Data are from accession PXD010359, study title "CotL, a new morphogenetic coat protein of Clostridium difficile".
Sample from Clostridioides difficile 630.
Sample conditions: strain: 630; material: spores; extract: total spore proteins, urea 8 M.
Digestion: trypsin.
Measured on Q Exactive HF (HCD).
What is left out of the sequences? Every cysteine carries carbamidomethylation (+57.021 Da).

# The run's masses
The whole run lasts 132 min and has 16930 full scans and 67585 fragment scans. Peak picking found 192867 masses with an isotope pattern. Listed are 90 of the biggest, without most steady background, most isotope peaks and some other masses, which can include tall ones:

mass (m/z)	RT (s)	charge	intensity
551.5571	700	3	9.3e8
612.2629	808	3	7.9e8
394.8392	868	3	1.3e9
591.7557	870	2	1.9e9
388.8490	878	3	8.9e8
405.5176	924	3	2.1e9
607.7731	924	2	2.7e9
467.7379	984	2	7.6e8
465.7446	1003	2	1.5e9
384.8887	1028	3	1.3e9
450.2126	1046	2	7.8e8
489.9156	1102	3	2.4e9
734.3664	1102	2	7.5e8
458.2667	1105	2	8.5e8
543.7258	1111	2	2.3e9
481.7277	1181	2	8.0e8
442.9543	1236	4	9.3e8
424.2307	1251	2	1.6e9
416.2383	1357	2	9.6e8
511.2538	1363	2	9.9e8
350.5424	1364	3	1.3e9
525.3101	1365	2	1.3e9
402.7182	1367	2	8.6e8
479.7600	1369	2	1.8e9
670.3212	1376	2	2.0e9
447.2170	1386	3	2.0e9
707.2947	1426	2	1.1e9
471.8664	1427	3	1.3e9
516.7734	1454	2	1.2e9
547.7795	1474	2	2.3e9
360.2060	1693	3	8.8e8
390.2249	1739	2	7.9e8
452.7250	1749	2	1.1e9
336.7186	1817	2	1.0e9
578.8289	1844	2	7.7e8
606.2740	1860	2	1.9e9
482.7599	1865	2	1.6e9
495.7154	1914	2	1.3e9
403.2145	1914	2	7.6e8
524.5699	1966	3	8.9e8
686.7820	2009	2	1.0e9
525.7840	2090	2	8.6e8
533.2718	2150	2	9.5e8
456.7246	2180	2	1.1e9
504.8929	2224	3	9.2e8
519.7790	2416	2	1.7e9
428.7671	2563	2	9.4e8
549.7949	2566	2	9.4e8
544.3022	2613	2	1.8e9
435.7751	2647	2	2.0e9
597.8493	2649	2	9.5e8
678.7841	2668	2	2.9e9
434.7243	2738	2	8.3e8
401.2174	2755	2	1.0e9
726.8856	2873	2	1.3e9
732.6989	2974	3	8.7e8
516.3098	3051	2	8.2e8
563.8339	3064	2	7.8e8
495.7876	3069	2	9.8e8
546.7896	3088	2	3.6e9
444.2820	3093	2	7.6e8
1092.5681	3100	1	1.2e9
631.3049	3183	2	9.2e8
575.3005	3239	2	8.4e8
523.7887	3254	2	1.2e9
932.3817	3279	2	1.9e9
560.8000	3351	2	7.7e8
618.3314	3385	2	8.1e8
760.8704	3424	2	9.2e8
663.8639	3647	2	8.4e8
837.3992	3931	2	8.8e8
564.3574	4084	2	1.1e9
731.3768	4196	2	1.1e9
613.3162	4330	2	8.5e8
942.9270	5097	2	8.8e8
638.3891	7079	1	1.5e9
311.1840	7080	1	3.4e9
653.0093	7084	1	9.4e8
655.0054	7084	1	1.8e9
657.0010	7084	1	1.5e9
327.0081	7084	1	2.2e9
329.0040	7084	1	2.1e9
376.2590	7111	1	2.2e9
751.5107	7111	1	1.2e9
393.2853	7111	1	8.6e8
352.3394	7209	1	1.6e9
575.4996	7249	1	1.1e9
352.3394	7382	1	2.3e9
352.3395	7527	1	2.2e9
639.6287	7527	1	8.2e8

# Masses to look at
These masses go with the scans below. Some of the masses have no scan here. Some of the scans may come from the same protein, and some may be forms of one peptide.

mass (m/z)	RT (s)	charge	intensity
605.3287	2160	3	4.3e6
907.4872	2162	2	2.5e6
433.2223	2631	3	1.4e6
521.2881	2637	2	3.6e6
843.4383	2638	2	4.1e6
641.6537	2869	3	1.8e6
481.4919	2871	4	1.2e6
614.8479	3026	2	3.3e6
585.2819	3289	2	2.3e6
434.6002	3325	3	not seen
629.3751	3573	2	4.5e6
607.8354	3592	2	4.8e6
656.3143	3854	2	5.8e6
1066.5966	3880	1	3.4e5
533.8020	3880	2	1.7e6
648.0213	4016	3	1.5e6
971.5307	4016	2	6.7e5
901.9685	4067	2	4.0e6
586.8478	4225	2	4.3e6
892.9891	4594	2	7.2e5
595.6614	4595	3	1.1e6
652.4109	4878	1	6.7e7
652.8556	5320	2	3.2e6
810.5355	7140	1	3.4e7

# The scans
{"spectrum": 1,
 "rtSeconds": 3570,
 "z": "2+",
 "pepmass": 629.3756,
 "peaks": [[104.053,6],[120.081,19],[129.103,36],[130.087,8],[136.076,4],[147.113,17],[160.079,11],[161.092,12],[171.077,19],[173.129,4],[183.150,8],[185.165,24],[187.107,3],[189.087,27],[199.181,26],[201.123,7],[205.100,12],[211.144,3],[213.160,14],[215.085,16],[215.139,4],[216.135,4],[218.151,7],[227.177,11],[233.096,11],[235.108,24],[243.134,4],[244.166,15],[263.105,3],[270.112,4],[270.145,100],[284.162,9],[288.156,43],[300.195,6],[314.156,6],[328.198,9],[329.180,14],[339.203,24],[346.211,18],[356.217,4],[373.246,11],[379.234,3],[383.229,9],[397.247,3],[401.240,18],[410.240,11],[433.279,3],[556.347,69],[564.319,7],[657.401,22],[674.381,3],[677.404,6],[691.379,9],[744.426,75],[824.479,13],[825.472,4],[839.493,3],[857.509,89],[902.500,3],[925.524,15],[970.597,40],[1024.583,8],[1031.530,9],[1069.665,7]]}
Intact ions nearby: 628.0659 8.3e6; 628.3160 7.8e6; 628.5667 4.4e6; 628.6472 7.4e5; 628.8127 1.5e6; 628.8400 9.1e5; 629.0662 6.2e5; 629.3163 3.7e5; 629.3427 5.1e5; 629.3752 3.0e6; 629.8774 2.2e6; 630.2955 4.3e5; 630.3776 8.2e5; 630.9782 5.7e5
Labelled peaks:
y1-H2O 129.103
y1-NH3 130.087
y1 147.113
a2 161.092
b2-H2O 171.077
int. PI-CO 183.150
int. VI-CO 185.165
int. SV 187.107
b2 189.087
int. IL-CO 199.181
y2-NH3 201.123
int. PI 211.144
int. VI 213.160
y2 218.151
int. IL 227.177
b3-H2O 270.145
b3 288.156
int. SVI 300.195
y3-H2O 328.198
y3-NH3 329.180
int. PIQ 339.203
y3 346.211
a4 373.246
b4-H2O 383.229
b4 401.240
int. PIQA 410.240
y5 556.347
y6 657.401
y7 744.426
y8-H2O 839.493
y8 857.509
y9 970.597
y10 1069.665
Leading candidate: TSVILSTPIQAK
Reliability: high, 99%
Protein: Transcriptional regulator, AsnC/Lrp family (CD630_35440, Q181E4)

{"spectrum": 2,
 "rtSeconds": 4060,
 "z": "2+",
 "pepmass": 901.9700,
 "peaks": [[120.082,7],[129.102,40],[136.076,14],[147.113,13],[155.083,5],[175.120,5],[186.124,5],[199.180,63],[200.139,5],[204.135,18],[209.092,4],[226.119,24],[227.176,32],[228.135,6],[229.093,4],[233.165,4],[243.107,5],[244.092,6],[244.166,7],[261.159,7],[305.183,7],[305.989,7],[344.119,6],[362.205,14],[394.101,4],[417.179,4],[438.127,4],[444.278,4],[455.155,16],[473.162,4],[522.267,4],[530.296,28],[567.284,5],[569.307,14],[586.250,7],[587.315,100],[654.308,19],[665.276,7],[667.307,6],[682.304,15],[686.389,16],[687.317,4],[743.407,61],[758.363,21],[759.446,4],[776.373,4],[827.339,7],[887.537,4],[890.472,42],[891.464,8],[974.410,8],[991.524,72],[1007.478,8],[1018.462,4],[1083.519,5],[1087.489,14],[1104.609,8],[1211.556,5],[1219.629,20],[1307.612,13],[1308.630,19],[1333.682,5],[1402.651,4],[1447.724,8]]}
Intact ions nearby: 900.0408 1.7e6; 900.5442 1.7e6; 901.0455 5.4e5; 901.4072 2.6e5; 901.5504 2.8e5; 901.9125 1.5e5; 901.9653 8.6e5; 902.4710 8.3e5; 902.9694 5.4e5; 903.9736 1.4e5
Labelled peaks:
imm F 120.082
y1-H2O 129.102
y1 147.113
int. GP 155.083
y2-H2O 186.124
a2 199.180
y2 204.135
int. GPA 226.119
b2 227.176
int. NN 229.093
int. EN 244.092
y3 305.183
int. NND 344.119
y4 362.205
int. ENND 473.162
y6 530.296
b5-NH3 567.284
y7-H2O 569.307
y7 587.315
b6-NH3 682.304
y8 686.389
y9 743.407
y10 890.472
y11 991.524
y12 1104.609
y13 1219.629
y14 1333.682
y15 1447.724
Leading candidate: LIENNDITFGVGPAGTGK
Reliability: high, 99%
Protein: PhoH-like protein (CD630_24411, Q182C7)

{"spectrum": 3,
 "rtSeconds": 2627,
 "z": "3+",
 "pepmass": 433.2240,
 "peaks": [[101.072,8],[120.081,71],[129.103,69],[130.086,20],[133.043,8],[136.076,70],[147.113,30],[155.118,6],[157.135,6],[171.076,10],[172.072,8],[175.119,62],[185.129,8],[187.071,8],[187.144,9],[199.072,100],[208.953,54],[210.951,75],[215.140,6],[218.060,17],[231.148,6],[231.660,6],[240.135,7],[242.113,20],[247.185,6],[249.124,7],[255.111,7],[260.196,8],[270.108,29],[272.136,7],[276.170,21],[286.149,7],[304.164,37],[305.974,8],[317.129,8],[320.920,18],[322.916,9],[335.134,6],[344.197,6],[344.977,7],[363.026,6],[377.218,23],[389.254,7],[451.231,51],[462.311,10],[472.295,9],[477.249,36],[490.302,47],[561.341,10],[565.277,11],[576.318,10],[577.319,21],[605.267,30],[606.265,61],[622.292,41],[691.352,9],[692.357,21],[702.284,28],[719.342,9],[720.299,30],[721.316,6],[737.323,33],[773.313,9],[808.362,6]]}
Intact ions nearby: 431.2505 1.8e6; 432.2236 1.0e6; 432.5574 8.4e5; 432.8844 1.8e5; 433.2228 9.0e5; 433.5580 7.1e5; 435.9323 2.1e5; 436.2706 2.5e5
Labelled peaks:
imm F 120.081
y1 175.119
b2 276.170
y2-H2O 286.149
y2 304.164
b3 377.218
y3 451.231
a4 462.311
b4-H2O 472.295
b4 490.302
b5 561.341
y4 565.277
y5-NH3 605.267
y5 622.292
y6-NH3 720.299
y6 737.323
y7 808.362
Leading candidate: KFTIADGNFER
Reliability: high, 99%
Protein: PhoH-like protein (CD630_24411, Q182C7)

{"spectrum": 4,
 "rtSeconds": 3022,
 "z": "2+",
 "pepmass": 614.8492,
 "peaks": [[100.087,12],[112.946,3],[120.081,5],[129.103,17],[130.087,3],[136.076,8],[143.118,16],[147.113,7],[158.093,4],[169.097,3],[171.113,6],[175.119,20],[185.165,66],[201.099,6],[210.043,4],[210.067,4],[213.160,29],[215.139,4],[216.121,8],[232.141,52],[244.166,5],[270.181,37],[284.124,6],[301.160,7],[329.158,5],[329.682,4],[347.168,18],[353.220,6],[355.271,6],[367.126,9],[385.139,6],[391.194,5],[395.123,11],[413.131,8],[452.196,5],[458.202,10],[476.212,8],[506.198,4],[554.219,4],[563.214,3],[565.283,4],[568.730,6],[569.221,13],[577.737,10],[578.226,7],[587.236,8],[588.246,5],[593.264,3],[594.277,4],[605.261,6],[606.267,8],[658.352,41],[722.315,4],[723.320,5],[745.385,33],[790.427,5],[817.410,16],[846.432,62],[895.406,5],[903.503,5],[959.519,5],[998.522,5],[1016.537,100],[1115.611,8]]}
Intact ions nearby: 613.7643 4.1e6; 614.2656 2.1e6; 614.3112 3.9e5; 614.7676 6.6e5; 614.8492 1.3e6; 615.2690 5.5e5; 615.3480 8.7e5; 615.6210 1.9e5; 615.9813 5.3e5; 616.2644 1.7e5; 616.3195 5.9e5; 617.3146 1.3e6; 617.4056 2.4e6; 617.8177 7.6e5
Labelled peaks:
int. GL-CO 143.118
y1-NH3 158.093
int. PA 169.097
int. GL 171.113
y1 175.119
a2 185.165
b2 213.160
int. LT 215.139
b3 270.181
y6++ 329.682
y3 391.194
y6 658.352
y7 745.385
y8 846.432
y9 959.519
y10-H2O 998.522
y10 1016.537
y11 1115.611
Leading candidate: IVGLTSPAVSER
Reliability: high, 99%
Protein: Transcriptional regulator, AsnC/Lrp family (CD630_35440, Q181E4)

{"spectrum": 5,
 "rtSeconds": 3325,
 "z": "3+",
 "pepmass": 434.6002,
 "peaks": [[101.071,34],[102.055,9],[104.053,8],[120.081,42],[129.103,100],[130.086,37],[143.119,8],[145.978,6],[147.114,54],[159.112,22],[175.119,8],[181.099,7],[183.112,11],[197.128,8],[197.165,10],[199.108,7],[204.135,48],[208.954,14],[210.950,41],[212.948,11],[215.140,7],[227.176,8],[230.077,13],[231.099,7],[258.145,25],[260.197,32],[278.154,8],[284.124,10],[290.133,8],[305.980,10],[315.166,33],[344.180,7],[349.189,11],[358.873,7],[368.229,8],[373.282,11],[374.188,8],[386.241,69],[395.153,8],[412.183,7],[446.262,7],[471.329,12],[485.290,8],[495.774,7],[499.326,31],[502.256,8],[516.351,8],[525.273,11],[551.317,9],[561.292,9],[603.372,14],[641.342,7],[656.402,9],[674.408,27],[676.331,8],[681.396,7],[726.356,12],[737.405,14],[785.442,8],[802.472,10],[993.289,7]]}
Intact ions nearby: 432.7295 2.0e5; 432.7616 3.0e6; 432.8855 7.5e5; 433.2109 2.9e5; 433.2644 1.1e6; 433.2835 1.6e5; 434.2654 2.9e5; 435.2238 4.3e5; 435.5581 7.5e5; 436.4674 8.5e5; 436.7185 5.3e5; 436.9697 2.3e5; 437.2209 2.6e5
Labelled peaks:
imm Q 101.071
imm E 102.055
y1-H2O 129.103
y1-NH3 130.086
y1 147.114
b2-NH3 199.108
int. SGL 258.145
y2 260.197
int. TEI 344.180
b4-H2O 368.229
y3 373.282
b4 386.241
a5 471.329
b5 499.326
y5 603.372
y6-H2O 656.402
y6 674.408
b7-NH3 681.396
y7-NH3 785.442
y7 802.472
Leading candidate: KSGLIQATEILK at M+1
Reliability: high, 99%
Protein: PhoH-like protein (CD630_24411, Q182C7)

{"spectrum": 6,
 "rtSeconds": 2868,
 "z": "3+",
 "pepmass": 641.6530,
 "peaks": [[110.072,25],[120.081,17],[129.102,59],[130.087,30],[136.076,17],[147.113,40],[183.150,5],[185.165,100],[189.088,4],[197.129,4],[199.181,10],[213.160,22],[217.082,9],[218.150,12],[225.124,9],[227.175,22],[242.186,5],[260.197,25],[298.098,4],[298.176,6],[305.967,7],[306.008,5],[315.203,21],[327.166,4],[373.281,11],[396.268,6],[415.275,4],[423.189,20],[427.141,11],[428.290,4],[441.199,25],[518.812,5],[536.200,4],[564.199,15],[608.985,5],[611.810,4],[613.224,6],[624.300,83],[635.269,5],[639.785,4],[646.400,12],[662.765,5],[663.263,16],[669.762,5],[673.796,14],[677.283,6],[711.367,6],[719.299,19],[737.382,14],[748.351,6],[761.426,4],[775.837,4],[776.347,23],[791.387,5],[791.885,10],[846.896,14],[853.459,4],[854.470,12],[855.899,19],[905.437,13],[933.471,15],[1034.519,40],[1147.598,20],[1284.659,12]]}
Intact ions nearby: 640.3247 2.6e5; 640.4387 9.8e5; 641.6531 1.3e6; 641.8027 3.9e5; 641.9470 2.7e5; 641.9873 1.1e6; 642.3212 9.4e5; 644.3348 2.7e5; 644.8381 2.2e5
Labelled peaks:
imm H 110.072
y1-H2O 129.102
y1-NH3 130.087
y1 147.113
a2 185.165
int. LL-CO 199.181
b2 213.160
int. LL 227.175
y2-H2O 242.186
y2 260.197
int. CH 298.098
y3 373.281
int. ECH 427.141
int. ECHH 564.199
y5 646.400
y12++ 711.367
b12++ 719.299
a6 748.351
y6 761.426
b13++ 775.837
b6 776.347
y13++ 791.387
y13++ M+1 791.885
y14-H2O++ 846.896
y14++ 855.899
y15++ 905.437
y8 933.471
y9 1034.519
y10 1147.598
y11 1284.659
Leading candidate: IVECHHITGDDCLLLK
Reliability: high, 99%
Protein: Transcriptional regulator, AsnC/Lrp family (CD630_35440, Q181E4)

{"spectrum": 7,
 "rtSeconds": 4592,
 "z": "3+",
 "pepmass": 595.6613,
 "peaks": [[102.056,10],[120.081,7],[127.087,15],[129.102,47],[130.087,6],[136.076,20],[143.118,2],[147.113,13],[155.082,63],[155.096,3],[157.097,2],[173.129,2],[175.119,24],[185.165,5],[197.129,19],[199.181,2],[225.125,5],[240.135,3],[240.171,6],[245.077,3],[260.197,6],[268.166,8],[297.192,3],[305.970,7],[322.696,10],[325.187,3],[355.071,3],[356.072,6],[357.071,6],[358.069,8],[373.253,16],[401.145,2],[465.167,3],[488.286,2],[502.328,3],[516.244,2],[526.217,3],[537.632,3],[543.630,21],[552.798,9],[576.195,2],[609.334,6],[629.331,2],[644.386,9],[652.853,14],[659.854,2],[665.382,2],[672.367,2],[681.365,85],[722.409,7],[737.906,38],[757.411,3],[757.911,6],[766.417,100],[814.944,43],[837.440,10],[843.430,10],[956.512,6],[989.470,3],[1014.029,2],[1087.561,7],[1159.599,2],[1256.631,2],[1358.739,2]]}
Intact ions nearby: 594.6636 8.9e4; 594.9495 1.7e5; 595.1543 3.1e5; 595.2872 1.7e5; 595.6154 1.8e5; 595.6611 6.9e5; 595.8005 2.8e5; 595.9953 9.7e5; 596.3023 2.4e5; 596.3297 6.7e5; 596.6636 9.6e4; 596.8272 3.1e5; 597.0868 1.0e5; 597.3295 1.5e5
Labelled peaks:
int. PG-CO 127.087
a2 129.102
int. PG 155.082
b2 157.097
y1 175.119
int. VP 197.129
int. PGI 268.166
y5++ 322.696
int. PGIG 325.187
y3 373.253
y4 488.286
y15+++ 543.630
y9++ 552.798
y10++ 609.334
y5 644.386
y11++ 652.853
y12-H2O++ 672.367
y12++ 681.365
y13++ 737.906
y14-H2O++ 757.411
y14-NH3++ 757.911
y14++ 766.417
y15++ 814.944
y7-NH3 843.430
y8-NH3 956.512
y9-NH3 1087.561
Leading candidate: GVPGIGSIMLTDRDVVR
Reliability: high, 99%
Protein: PhoH-like protein (CD630_24411, Q182C7)

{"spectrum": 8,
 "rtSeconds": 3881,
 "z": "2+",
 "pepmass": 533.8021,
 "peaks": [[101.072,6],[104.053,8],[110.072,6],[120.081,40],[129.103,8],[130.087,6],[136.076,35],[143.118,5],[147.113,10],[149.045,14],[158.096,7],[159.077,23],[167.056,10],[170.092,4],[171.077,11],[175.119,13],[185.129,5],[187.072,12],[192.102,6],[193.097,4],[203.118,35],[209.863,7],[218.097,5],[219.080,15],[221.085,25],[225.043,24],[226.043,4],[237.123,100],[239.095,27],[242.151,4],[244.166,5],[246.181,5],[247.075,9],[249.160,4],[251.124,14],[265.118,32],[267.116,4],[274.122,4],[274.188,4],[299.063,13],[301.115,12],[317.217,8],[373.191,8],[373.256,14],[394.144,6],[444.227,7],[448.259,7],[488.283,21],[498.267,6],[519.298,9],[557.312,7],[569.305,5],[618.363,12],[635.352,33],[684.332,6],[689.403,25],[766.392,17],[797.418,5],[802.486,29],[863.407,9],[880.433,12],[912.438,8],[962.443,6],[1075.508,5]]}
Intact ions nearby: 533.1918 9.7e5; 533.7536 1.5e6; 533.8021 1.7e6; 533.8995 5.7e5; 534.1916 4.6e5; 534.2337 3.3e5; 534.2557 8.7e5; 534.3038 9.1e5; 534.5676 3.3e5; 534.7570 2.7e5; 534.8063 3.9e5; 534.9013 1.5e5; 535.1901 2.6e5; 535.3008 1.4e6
Labelled peaks:
imm M 104.053
y1-H2O 129.103
y1-NH3 130.087
imm Y 136.076
y1 147.113
a2 237.123
int. AVA 242.151
y2 246.181
b2 265.118
int. AMA 274.122
y3 317.217
int. AVAM 373.191
y4 448.259
y5 519.298
y6 618.363
y7 689.403
y8 802.486
Leading candidate: TYLAVAMAVK
Reliability: high, 99%
Protein: PhoH-like protein (CD630_24411, Q182C7)
Probably co-isolated: DANMFDVVR (2+), giving y1 175.119, b2 187.072, y2 274.188, b3 301.115, y3 373.256, y4 488.283, y5 635.352, y6 766.392, y7 880.433

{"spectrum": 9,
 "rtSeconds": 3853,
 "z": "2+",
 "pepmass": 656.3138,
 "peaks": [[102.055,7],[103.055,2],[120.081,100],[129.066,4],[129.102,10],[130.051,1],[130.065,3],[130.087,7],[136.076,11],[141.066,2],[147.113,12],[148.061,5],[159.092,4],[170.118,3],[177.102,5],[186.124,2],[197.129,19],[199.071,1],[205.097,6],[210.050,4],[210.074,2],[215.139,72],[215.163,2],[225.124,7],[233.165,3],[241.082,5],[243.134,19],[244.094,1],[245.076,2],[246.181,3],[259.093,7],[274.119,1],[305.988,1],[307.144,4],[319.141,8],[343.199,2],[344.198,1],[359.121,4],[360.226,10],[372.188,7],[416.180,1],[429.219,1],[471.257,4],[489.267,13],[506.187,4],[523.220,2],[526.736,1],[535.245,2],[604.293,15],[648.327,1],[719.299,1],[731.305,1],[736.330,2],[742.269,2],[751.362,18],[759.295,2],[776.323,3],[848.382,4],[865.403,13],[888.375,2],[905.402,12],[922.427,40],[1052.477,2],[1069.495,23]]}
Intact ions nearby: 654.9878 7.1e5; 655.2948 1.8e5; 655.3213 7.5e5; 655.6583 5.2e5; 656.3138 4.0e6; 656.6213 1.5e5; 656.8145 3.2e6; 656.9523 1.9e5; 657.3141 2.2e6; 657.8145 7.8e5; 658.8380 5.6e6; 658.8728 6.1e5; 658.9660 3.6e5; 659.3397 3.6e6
Labelled peaks:
a1 102.055
imm F 120.081
y1-H2O 129.102
y1-NH3 130.087
y1 147.113
int. FG-CO 177.102
int. FG 205.097
a2 215.139
b2-H2O 225.124
b2 243.134
int. EN 244.094
int. DE 245.076
y2 246.181
int. FGN 319.141
y3-NH3 343.199
int. DEN 359.121
y3 360.226
b3-H2O 372.188
y4-H2O 471.257
y4 489.267
int. NFDE 506.187
y9-NH3++ 526.736
y5 604.293
y6 751.362
y7-NH3 848.382
y7 865.403
y8-NH3 905.402
y8 922.427
y9-NH3 1052.477
y9 1069.495
Leading candidate: ELFGNFDENVK
Reliability: high, 99%
Protein: PhoH-like protein (CD630_24411, Q182C7)

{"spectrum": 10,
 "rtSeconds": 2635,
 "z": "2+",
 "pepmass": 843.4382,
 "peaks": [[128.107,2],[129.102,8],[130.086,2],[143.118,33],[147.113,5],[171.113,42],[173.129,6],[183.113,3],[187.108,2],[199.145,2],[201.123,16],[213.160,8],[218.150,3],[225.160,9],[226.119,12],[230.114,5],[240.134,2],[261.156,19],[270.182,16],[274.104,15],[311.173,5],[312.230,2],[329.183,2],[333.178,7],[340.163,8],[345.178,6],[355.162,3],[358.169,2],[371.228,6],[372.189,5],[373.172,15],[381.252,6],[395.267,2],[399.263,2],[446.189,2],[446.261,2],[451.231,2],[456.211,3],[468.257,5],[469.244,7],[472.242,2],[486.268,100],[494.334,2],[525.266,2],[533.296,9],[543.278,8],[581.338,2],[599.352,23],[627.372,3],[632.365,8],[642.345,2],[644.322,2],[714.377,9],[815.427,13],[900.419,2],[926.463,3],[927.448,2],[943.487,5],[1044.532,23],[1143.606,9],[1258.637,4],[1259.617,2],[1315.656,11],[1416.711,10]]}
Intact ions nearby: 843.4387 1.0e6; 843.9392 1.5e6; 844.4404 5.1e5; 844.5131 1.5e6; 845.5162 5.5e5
Labelled peaks:
y1-H2O 129.102
y1-NH3 130.086
a2 143.118
y1 147.113
b2 171.113
int. VT-CO 173.129
int. VT-H2O 183.113
int. VV 199.145
int. VT 201.123
int. PQ 226.119
int. TQ 230.114
y2 261.156
b3 270.182
int. TGD 274.104
int. VTQ-H2O 311.173
int. VTQ 329.183
int. PQN 340.163
b4 371.228
y3-NH3 372.189
int. VTGD 373.172
int. TQTD 446.189
y4-H2O 468.257
y4-NH3 469.244
y8++ 472.242
y4 486.268
b6-H2O 525.266
b6 543.278
y5 599.352
b7 642.345
y6 714.377
y7 815.427
y8-NH3 926.463
y8 943.487
y9 1044.532
y10 1143.606
y11 1258.637
y12 1315.656
Leading candidate: AVVTGDVTQTDLPQNK
Reliability: high, 99%
Protein: PhoH-like protein (CD630_24411, Q182C7)

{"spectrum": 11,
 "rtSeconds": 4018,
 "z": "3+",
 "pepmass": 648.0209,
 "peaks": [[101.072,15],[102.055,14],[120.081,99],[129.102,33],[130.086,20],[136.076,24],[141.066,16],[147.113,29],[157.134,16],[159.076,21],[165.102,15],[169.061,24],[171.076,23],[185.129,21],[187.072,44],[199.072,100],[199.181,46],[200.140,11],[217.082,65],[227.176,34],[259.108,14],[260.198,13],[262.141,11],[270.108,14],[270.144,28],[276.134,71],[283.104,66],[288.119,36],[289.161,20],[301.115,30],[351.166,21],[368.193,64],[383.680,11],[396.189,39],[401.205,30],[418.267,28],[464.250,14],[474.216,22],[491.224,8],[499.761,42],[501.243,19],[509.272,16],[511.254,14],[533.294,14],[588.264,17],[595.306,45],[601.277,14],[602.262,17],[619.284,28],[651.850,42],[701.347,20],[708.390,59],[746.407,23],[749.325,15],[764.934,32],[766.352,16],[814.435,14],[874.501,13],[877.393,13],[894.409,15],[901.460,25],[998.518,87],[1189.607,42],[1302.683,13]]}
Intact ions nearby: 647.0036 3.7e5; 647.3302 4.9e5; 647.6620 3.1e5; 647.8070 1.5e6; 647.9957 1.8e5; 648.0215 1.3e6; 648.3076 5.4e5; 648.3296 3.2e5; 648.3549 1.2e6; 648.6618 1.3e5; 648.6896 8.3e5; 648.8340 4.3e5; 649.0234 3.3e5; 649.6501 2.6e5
Labelled peaks:
a1 102.055
y1-H2O 129.102
y1-NH3 130.086
y1 147.113
a2 159.076
b2-H2O 169.061
b2 187.072
y2 260.198
b3-H2O 283.104
b3 301.115
b4-H2O 396.189
y4 418.267
b5-H2O 509.272
y5 533.294
y11++ 595.306
y12++ 651.850
y13++ 708.390
y7 746.407
y14++ 764.934
y8 874.501
y11 1189.607
y12 1302.683
Leading candidate: EGNIILIGEEKNVDSALK
Reliability: high, 99%
Protein: PhoH-like protein (CD630_24411, Q182C7)

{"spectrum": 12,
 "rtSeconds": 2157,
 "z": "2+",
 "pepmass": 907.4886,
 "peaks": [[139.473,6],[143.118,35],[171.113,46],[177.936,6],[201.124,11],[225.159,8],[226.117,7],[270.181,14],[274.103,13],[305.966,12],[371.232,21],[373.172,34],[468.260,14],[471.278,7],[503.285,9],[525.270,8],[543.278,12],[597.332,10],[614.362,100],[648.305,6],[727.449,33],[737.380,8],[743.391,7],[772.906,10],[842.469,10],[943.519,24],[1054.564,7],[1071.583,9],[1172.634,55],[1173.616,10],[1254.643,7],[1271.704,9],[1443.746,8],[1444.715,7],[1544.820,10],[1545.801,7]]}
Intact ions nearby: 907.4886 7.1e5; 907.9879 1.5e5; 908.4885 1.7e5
Against scan 10, this peptide measures about 128.10 Da heavier. Recurring here: that scan's b2, b3, b4 and b6. Moved by the same mass: that scan's y4 to 614.362 (y5 here), y5 to 727.449 (y6 here), y6 to 842.469 (y7 here), y7 to 943.519 (y8 here), y8 to 1071.583 (y9 here).
Labelled peaks:
a2 143.118
b2 171.113
int. VT 201.124
int. PQ 226.117
b3 270.181
int. TGD 274.103
b4 371.232
int. VTGD 373.172
int. PQNK 468.260
b6-H2O 525.270
b6 543.278
y5-NH3 597.332
y5 614.362
y6 727.449
b8 743.391
y14++ 772.906
y7 842.469
y8 943.519
y9-NH3 1054.564
y9 1071.583
y10 1172.634
y11 1271.704
y13 1443.746
y14 1544.820
Leading candidate: AVVTGDVTQTDLPQNKK
Reliability: high, 99%
Protein: PhoH-like protein (CD630_24411, Q182C7)

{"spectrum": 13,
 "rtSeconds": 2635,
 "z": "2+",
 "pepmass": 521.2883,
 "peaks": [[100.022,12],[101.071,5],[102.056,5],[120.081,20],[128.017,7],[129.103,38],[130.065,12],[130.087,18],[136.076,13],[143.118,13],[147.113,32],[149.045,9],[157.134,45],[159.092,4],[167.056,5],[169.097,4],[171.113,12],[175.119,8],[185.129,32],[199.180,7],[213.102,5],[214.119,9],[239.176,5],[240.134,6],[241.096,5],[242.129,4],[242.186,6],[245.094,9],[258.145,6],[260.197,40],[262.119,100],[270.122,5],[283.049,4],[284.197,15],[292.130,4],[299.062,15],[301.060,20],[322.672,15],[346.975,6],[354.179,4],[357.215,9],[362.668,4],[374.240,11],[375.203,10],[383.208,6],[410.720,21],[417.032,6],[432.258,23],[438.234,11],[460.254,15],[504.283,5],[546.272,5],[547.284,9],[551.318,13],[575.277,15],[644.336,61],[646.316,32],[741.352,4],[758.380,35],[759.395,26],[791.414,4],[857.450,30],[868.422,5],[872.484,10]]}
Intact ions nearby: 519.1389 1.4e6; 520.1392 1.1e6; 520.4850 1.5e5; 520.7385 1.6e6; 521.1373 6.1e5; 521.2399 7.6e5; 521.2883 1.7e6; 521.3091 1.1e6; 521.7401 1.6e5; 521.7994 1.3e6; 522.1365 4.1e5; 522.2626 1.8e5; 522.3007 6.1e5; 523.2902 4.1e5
Labelled peaks:
a2 157.134
y1 175.119
b2 185.129
int. SLG-H2O 240.134
int. SLG 258.145
b3 284.197
y6++ 322.672
y4 432.258
y5 547.284
y6 644.336
y7-NH3 741.352
y7 758.380
y8 857.450
Leading candidate: AIVNPDSLGR
Reliability: high, 99%
Protein: Transcriptional regulator, AsnC/Lrp family (CD630_35440, Q181E4)

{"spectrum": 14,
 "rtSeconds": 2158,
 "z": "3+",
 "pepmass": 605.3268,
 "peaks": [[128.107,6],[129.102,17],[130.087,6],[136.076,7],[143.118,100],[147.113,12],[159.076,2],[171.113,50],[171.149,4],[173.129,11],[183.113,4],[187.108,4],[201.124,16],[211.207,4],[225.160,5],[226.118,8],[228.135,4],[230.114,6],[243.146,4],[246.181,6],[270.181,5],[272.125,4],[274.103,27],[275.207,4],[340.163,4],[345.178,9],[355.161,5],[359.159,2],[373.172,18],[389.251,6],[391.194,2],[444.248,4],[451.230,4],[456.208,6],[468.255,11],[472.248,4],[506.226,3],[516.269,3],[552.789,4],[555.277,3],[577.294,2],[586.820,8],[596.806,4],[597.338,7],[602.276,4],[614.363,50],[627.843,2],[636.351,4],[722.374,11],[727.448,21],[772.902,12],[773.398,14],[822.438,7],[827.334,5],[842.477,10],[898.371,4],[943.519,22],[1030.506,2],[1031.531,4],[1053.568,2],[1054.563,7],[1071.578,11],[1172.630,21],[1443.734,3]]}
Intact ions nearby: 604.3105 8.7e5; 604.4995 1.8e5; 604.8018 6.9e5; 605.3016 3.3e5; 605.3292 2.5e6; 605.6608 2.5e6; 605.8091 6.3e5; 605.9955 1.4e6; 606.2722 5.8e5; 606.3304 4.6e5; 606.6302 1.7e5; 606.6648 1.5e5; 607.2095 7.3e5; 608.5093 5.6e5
Same neutral mass as scan 12, in a different charge state and at about the same time. Recurring here: scan 12's y5, y6, y7, y8, y9, y10, y13 and y14++.
Labelled peaks:
y1-H2O 129.102
y1-NH3 130.087
a2 143.118
y1 147.113
int. TG 159.076
b2 171.113
int. VT-CO 173.129
int. VT-H2O 183.113
int. VT 201.124
int. PQ 226.118
int. TQ 230.114
int. NK 243.146
b3 270.181
int. GDV 272.125
int. TGD 274.103
y2 275.207
int. PQN 340.163
int. VTGD 373.172
y3 389.251
int. PQNK 468.255
y10++ 586.820
y5-NH3 597.338
y5 614.363
y11-NH3++ 627.843
y11++ 636.351
y13++ 722.374
y6 727.448
y14++ 772.902
y14++ M+1 773.398
y15++ 822.438
y7 842.477
y8 943.519
y9-H2O 1053.568
y9-NH3 1054.563
y9 1071.578
y10 1172.630
y13 1443.734
Leading candidate: AVVTGDVTQTDLPQNKK
Reliability: high, 99%
Protein: PhoH-like protein (CD630_24411, Q182C7)

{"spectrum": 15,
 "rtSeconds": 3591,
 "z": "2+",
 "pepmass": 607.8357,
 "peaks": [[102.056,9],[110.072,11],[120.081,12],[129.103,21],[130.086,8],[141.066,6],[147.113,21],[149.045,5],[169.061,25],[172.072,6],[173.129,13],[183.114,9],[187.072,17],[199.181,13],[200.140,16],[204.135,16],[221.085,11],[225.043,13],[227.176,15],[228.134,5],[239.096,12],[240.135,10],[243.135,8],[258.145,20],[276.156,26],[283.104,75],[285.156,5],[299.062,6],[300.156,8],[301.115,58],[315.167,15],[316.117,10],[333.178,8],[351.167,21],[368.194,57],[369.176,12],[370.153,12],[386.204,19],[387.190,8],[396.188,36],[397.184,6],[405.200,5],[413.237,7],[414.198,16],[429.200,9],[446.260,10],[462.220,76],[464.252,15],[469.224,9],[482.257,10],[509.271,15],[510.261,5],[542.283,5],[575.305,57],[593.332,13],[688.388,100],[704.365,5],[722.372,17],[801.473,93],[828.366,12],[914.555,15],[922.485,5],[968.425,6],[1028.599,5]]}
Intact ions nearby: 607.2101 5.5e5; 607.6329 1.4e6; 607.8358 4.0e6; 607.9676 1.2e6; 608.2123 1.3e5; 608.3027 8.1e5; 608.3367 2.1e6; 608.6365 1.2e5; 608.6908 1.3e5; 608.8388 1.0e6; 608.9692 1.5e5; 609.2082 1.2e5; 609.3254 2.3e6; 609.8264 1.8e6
Against scan 11, this peptide measures about 727.38 Da lighter. The peaks in common include that scan's b2, b3 and y1. Shifted by that mass: scan 11's y11 to 462.220 (y4 here), y12 to 575.305 (y5 here).
Labelled peaks:
a1 102.056
y1-H2O 129.103
y1-NH3 130.086
y1 147.113
b2-H2O 169.061
int. GN 172.072
b2 187.072
int. II-CO 199.181
int. NI-CO 200.140
int. II 227.176
int. NI 228.134
y2-H2O 258.145
y2 276.156
b3-H2O 283.104
int. GNI 285.156
int. IGE 300.156
b3 301.115
int. GEE 316.117
a4 386.204
y3-H2O 387.190
b4-H2O 396.188
y3 405.200
int. LIGE 413.237
b4 414.198
int. IGEE 429.200
y4 462.220
b5-H2O 509.271
b5-NH3 510.261
y5 575.305
y6 688.388
y7 801.473
y8 914.555
b9-NH3 922.485
y9 1028.599
Leading candidate: EGNIILIGEEK
Reliability: high, 99%
Protein: PhoH-like protein (CD630_24411, Q182C7)

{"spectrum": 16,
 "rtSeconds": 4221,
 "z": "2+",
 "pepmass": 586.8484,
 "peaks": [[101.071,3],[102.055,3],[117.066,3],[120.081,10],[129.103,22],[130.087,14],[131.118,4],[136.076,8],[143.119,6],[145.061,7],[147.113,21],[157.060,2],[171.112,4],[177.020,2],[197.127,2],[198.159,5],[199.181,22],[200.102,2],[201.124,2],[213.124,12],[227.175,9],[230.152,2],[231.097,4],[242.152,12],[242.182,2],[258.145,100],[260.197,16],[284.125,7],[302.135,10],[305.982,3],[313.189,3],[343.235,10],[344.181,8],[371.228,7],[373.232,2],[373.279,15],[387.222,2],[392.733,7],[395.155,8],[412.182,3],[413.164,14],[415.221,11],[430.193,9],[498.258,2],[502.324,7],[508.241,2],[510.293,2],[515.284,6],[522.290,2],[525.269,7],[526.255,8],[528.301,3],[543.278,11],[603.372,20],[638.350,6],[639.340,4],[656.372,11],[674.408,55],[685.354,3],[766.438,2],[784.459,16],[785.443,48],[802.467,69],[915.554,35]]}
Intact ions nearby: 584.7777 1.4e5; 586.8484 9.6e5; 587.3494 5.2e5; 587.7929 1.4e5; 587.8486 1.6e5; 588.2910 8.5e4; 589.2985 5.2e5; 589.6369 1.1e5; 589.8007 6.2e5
Labelled peaks:
imm Q 101.071
imm E 102.055
a2 117.066
y1-H2O 129.103
y1-NH3 130.087
int. GL-CO 143.119
b2 145.061
y1 147.113
int. GL 171.112
int. LI-CO 199.181
int. QA 200.102
int. LI 227.175
a3 230.152
int. TE 231.097
int. IQ 242.152
b3 258.145
y2 260.197
int. ATE-H2O 284.125
int. ATE 302.135
int. IQA 313.189
a4 343.235
int. TEI 344.181
b4 371.228
y3 373.279
y7-H2O++ 392.733
int. ATEI 415.221
int. QATE 430.193
y4 502.324
y5 603.372
y6 674.408
y7-H2O 784.459
y7-NH3 785.443
y7 802.467
y8 915.554
Leading candidate: SGLIQATEILK
Reliability: high, 99%
Protein: PhoH-like protein (CD630_24411, Q182C7)

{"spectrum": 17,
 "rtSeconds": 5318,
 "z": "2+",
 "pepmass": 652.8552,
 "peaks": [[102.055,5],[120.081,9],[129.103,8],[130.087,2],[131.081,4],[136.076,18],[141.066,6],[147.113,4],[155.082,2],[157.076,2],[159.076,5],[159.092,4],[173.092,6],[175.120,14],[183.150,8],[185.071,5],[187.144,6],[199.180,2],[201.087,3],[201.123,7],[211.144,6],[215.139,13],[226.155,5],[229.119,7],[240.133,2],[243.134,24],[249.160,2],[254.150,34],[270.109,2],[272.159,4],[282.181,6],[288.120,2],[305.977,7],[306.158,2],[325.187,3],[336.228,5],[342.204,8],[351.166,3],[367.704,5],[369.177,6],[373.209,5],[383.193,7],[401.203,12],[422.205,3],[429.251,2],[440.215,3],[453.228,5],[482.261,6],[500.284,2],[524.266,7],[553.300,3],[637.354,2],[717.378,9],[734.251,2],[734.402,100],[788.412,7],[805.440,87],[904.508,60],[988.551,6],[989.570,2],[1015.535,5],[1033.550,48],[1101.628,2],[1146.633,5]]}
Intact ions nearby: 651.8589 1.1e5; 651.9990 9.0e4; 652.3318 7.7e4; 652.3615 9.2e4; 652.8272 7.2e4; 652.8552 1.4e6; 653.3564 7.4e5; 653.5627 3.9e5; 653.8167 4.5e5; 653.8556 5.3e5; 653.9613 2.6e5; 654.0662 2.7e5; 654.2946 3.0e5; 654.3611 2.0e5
Labelled peaks:
imm E 102.055
imm F 120.081
a2 131.081
b2-H2O 141.066
b2 159.076
y1 175.120
int. PL-CO 183.150
int. TI-CO 187.144
int. EV-CO 201.123
int. PL 211.144
int. TI 215.139
int. EV 229.119
int. IE 243.134
b3-H2O 254.150
b3 272.159
int. APL 282.181
y2 306.158
int. IEV 342.204
y6++ 367.704
a4 373.209
b4-H2O 383.193
b4 401.203
int. PLAF 429.251
y3 453.228
b5-H2O 482.261
y4 524.266
b6-H2O 553.300
y5 637.354
y6-NH3 717.378
y6 734.402
y7-NH3 788.412
y7 805.440
y8 904.508
y9-H2O 1015.535
y9 1033.550
y10 1146.633
Leading candidate: GTIEVAPLAFMR
Reliability: high, 99%
Protein: PhoH-like protein (CD630_24411, Q182C7)

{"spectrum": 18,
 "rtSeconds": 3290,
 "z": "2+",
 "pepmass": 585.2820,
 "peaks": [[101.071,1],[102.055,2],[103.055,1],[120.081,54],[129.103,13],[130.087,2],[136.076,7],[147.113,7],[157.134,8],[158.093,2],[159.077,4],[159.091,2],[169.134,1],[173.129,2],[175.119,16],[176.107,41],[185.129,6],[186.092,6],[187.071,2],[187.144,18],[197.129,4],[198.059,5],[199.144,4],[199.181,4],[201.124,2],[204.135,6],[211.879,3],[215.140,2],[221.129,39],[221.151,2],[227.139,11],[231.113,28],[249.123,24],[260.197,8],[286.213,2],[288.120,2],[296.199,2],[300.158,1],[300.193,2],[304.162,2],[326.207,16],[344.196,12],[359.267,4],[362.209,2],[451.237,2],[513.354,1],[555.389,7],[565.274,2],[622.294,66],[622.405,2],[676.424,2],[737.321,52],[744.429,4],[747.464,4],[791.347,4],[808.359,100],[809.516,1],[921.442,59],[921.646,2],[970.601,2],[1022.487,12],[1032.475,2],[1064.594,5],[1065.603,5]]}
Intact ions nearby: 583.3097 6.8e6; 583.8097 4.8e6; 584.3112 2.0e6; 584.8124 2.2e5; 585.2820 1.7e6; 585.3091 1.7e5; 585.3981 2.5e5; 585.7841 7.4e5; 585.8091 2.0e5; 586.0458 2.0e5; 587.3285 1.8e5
Compared with scan 3, the neutral mass is about 128.10 Da lighter. Recurring here: scan 3's y1, y2, y4, y5, y6 and y7. Shifted by that mass: that scan's b3 to 249.123 (b2 here), b4 to 362.209 (b3 here).
Labelled peaks:
imm E 102.055
imm F 120.081
int. IA-CO 157.134
y1-NH3 158.093
int. AD-CO 159.077
y1 175.119
int. IA 185.129
int. AD 187.071
int. TI-CO 187.144
int. TI-H2O 197.129
int. TI 215.140
a2 221.129
b2-H2O 231.113
b2 249.123
int. IAD 300.158
y2 304.162
b3-H2O 344.196
b3 362.209
y4 565.274
y5 622.294
y6 737.321
y7 808.359
y8 921.442
y9 1022.487
Leading candidate: FTIADGNFER
Reliability: high, 99%
Protein: PhoH-like protein (CD630_24411, Q182C7)

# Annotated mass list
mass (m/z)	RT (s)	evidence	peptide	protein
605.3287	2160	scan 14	AVVTGDVTQTDLPQNKK	PhoH-like protein (Q182C7)
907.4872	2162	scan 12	AVVTGDVTQTDLPQNKK	PhoH-like protein (Q182C7)
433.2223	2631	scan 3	KFTIADGNFER	PhoH-like protein (Q182C7)
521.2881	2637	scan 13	AIVNPDSLGR	Transcriptional regulator, AsnC/Lrp family (Q181E4)
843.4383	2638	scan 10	AVVTGDVTQTDLPQNK	PhoH-like protein (Q182C7)
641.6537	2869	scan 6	IVECHHITGDDCLLLK	Transcriptional regulator, AsnC/Lrp family (Q181E4)
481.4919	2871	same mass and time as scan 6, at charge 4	IVECHHITGDDCLLLK	Transcriptional regulator, AsnC/Lrp family (Q181E4)
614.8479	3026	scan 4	IVGLTSPAVSER	Transcriptional regulator, AsnC/Lrp family (Q181E4)
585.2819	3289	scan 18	FTIADGNFER	PhoH-like protein (Q182C7)
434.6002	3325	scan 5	KSGLIQATEILK at M+1	PhoH-like protein (Q182C7)
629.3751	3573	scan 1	TSVILSTPIQAK	Transcriptional regulator, AsnC/Lrp family (Q181E4)
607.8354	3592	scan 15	EGNIILIGEEK	PhoH-like protein (Q182C7)
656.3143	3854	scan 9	ELFGNFDENVK	PhoH-like protein (Q182C7)
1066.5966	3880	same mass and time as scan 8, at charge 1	TYLAVAMAVK	PhoH-like protein (Q182C7)
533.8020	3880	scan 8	TYLAVAMAVK	PhoH-like protein (Q182C7)
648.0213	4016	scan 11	EGNIILIGEEKNVDSALK	PhoH-like protein (Q182C7)
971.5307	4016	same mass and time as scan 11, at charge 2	EGNIILIGEEKNVDSALK	PhoH-like protein (Q182C7)
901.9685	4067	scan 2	LIENNDITFGVGPAGTGK	PhoH-like protein (Q182C7)
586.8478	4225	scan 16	SGLIQATEILK	PhoH-like protein (Q182C7)
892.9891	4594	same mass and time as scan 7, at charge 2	GVPGIGSIMLTDRDVVR	PhoH-like protein (Q182C7)
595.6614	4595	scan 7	GVPGIGSIMLTDRDVVR	PhoH-like protein (Q182C7)
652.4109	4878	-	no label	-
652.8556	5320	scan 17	GTIEVAPLAFMR	PhoH-like protein (Q182C7)
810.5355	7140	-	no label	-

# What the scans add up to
- Scans 1, 4, 6 and 13: 4 peptides of Transcriptional regulator, AsnC/Lrp family (CD630_35440, Q181E4). These scans cover residues 26-37, 52-61, 89-104 and 128-139 of its 142 residues.
- Scans 2, 3, 5, 7, 8, 9, 10, 11, 12, 14, 15, 16, 17 and 18: 13 peptides of PhoH-like protein (CD630_24411, Q182C7). These scans cover residues 6-27, 41-58, 122-149, 210-221 and 256-300 of its 338 residues.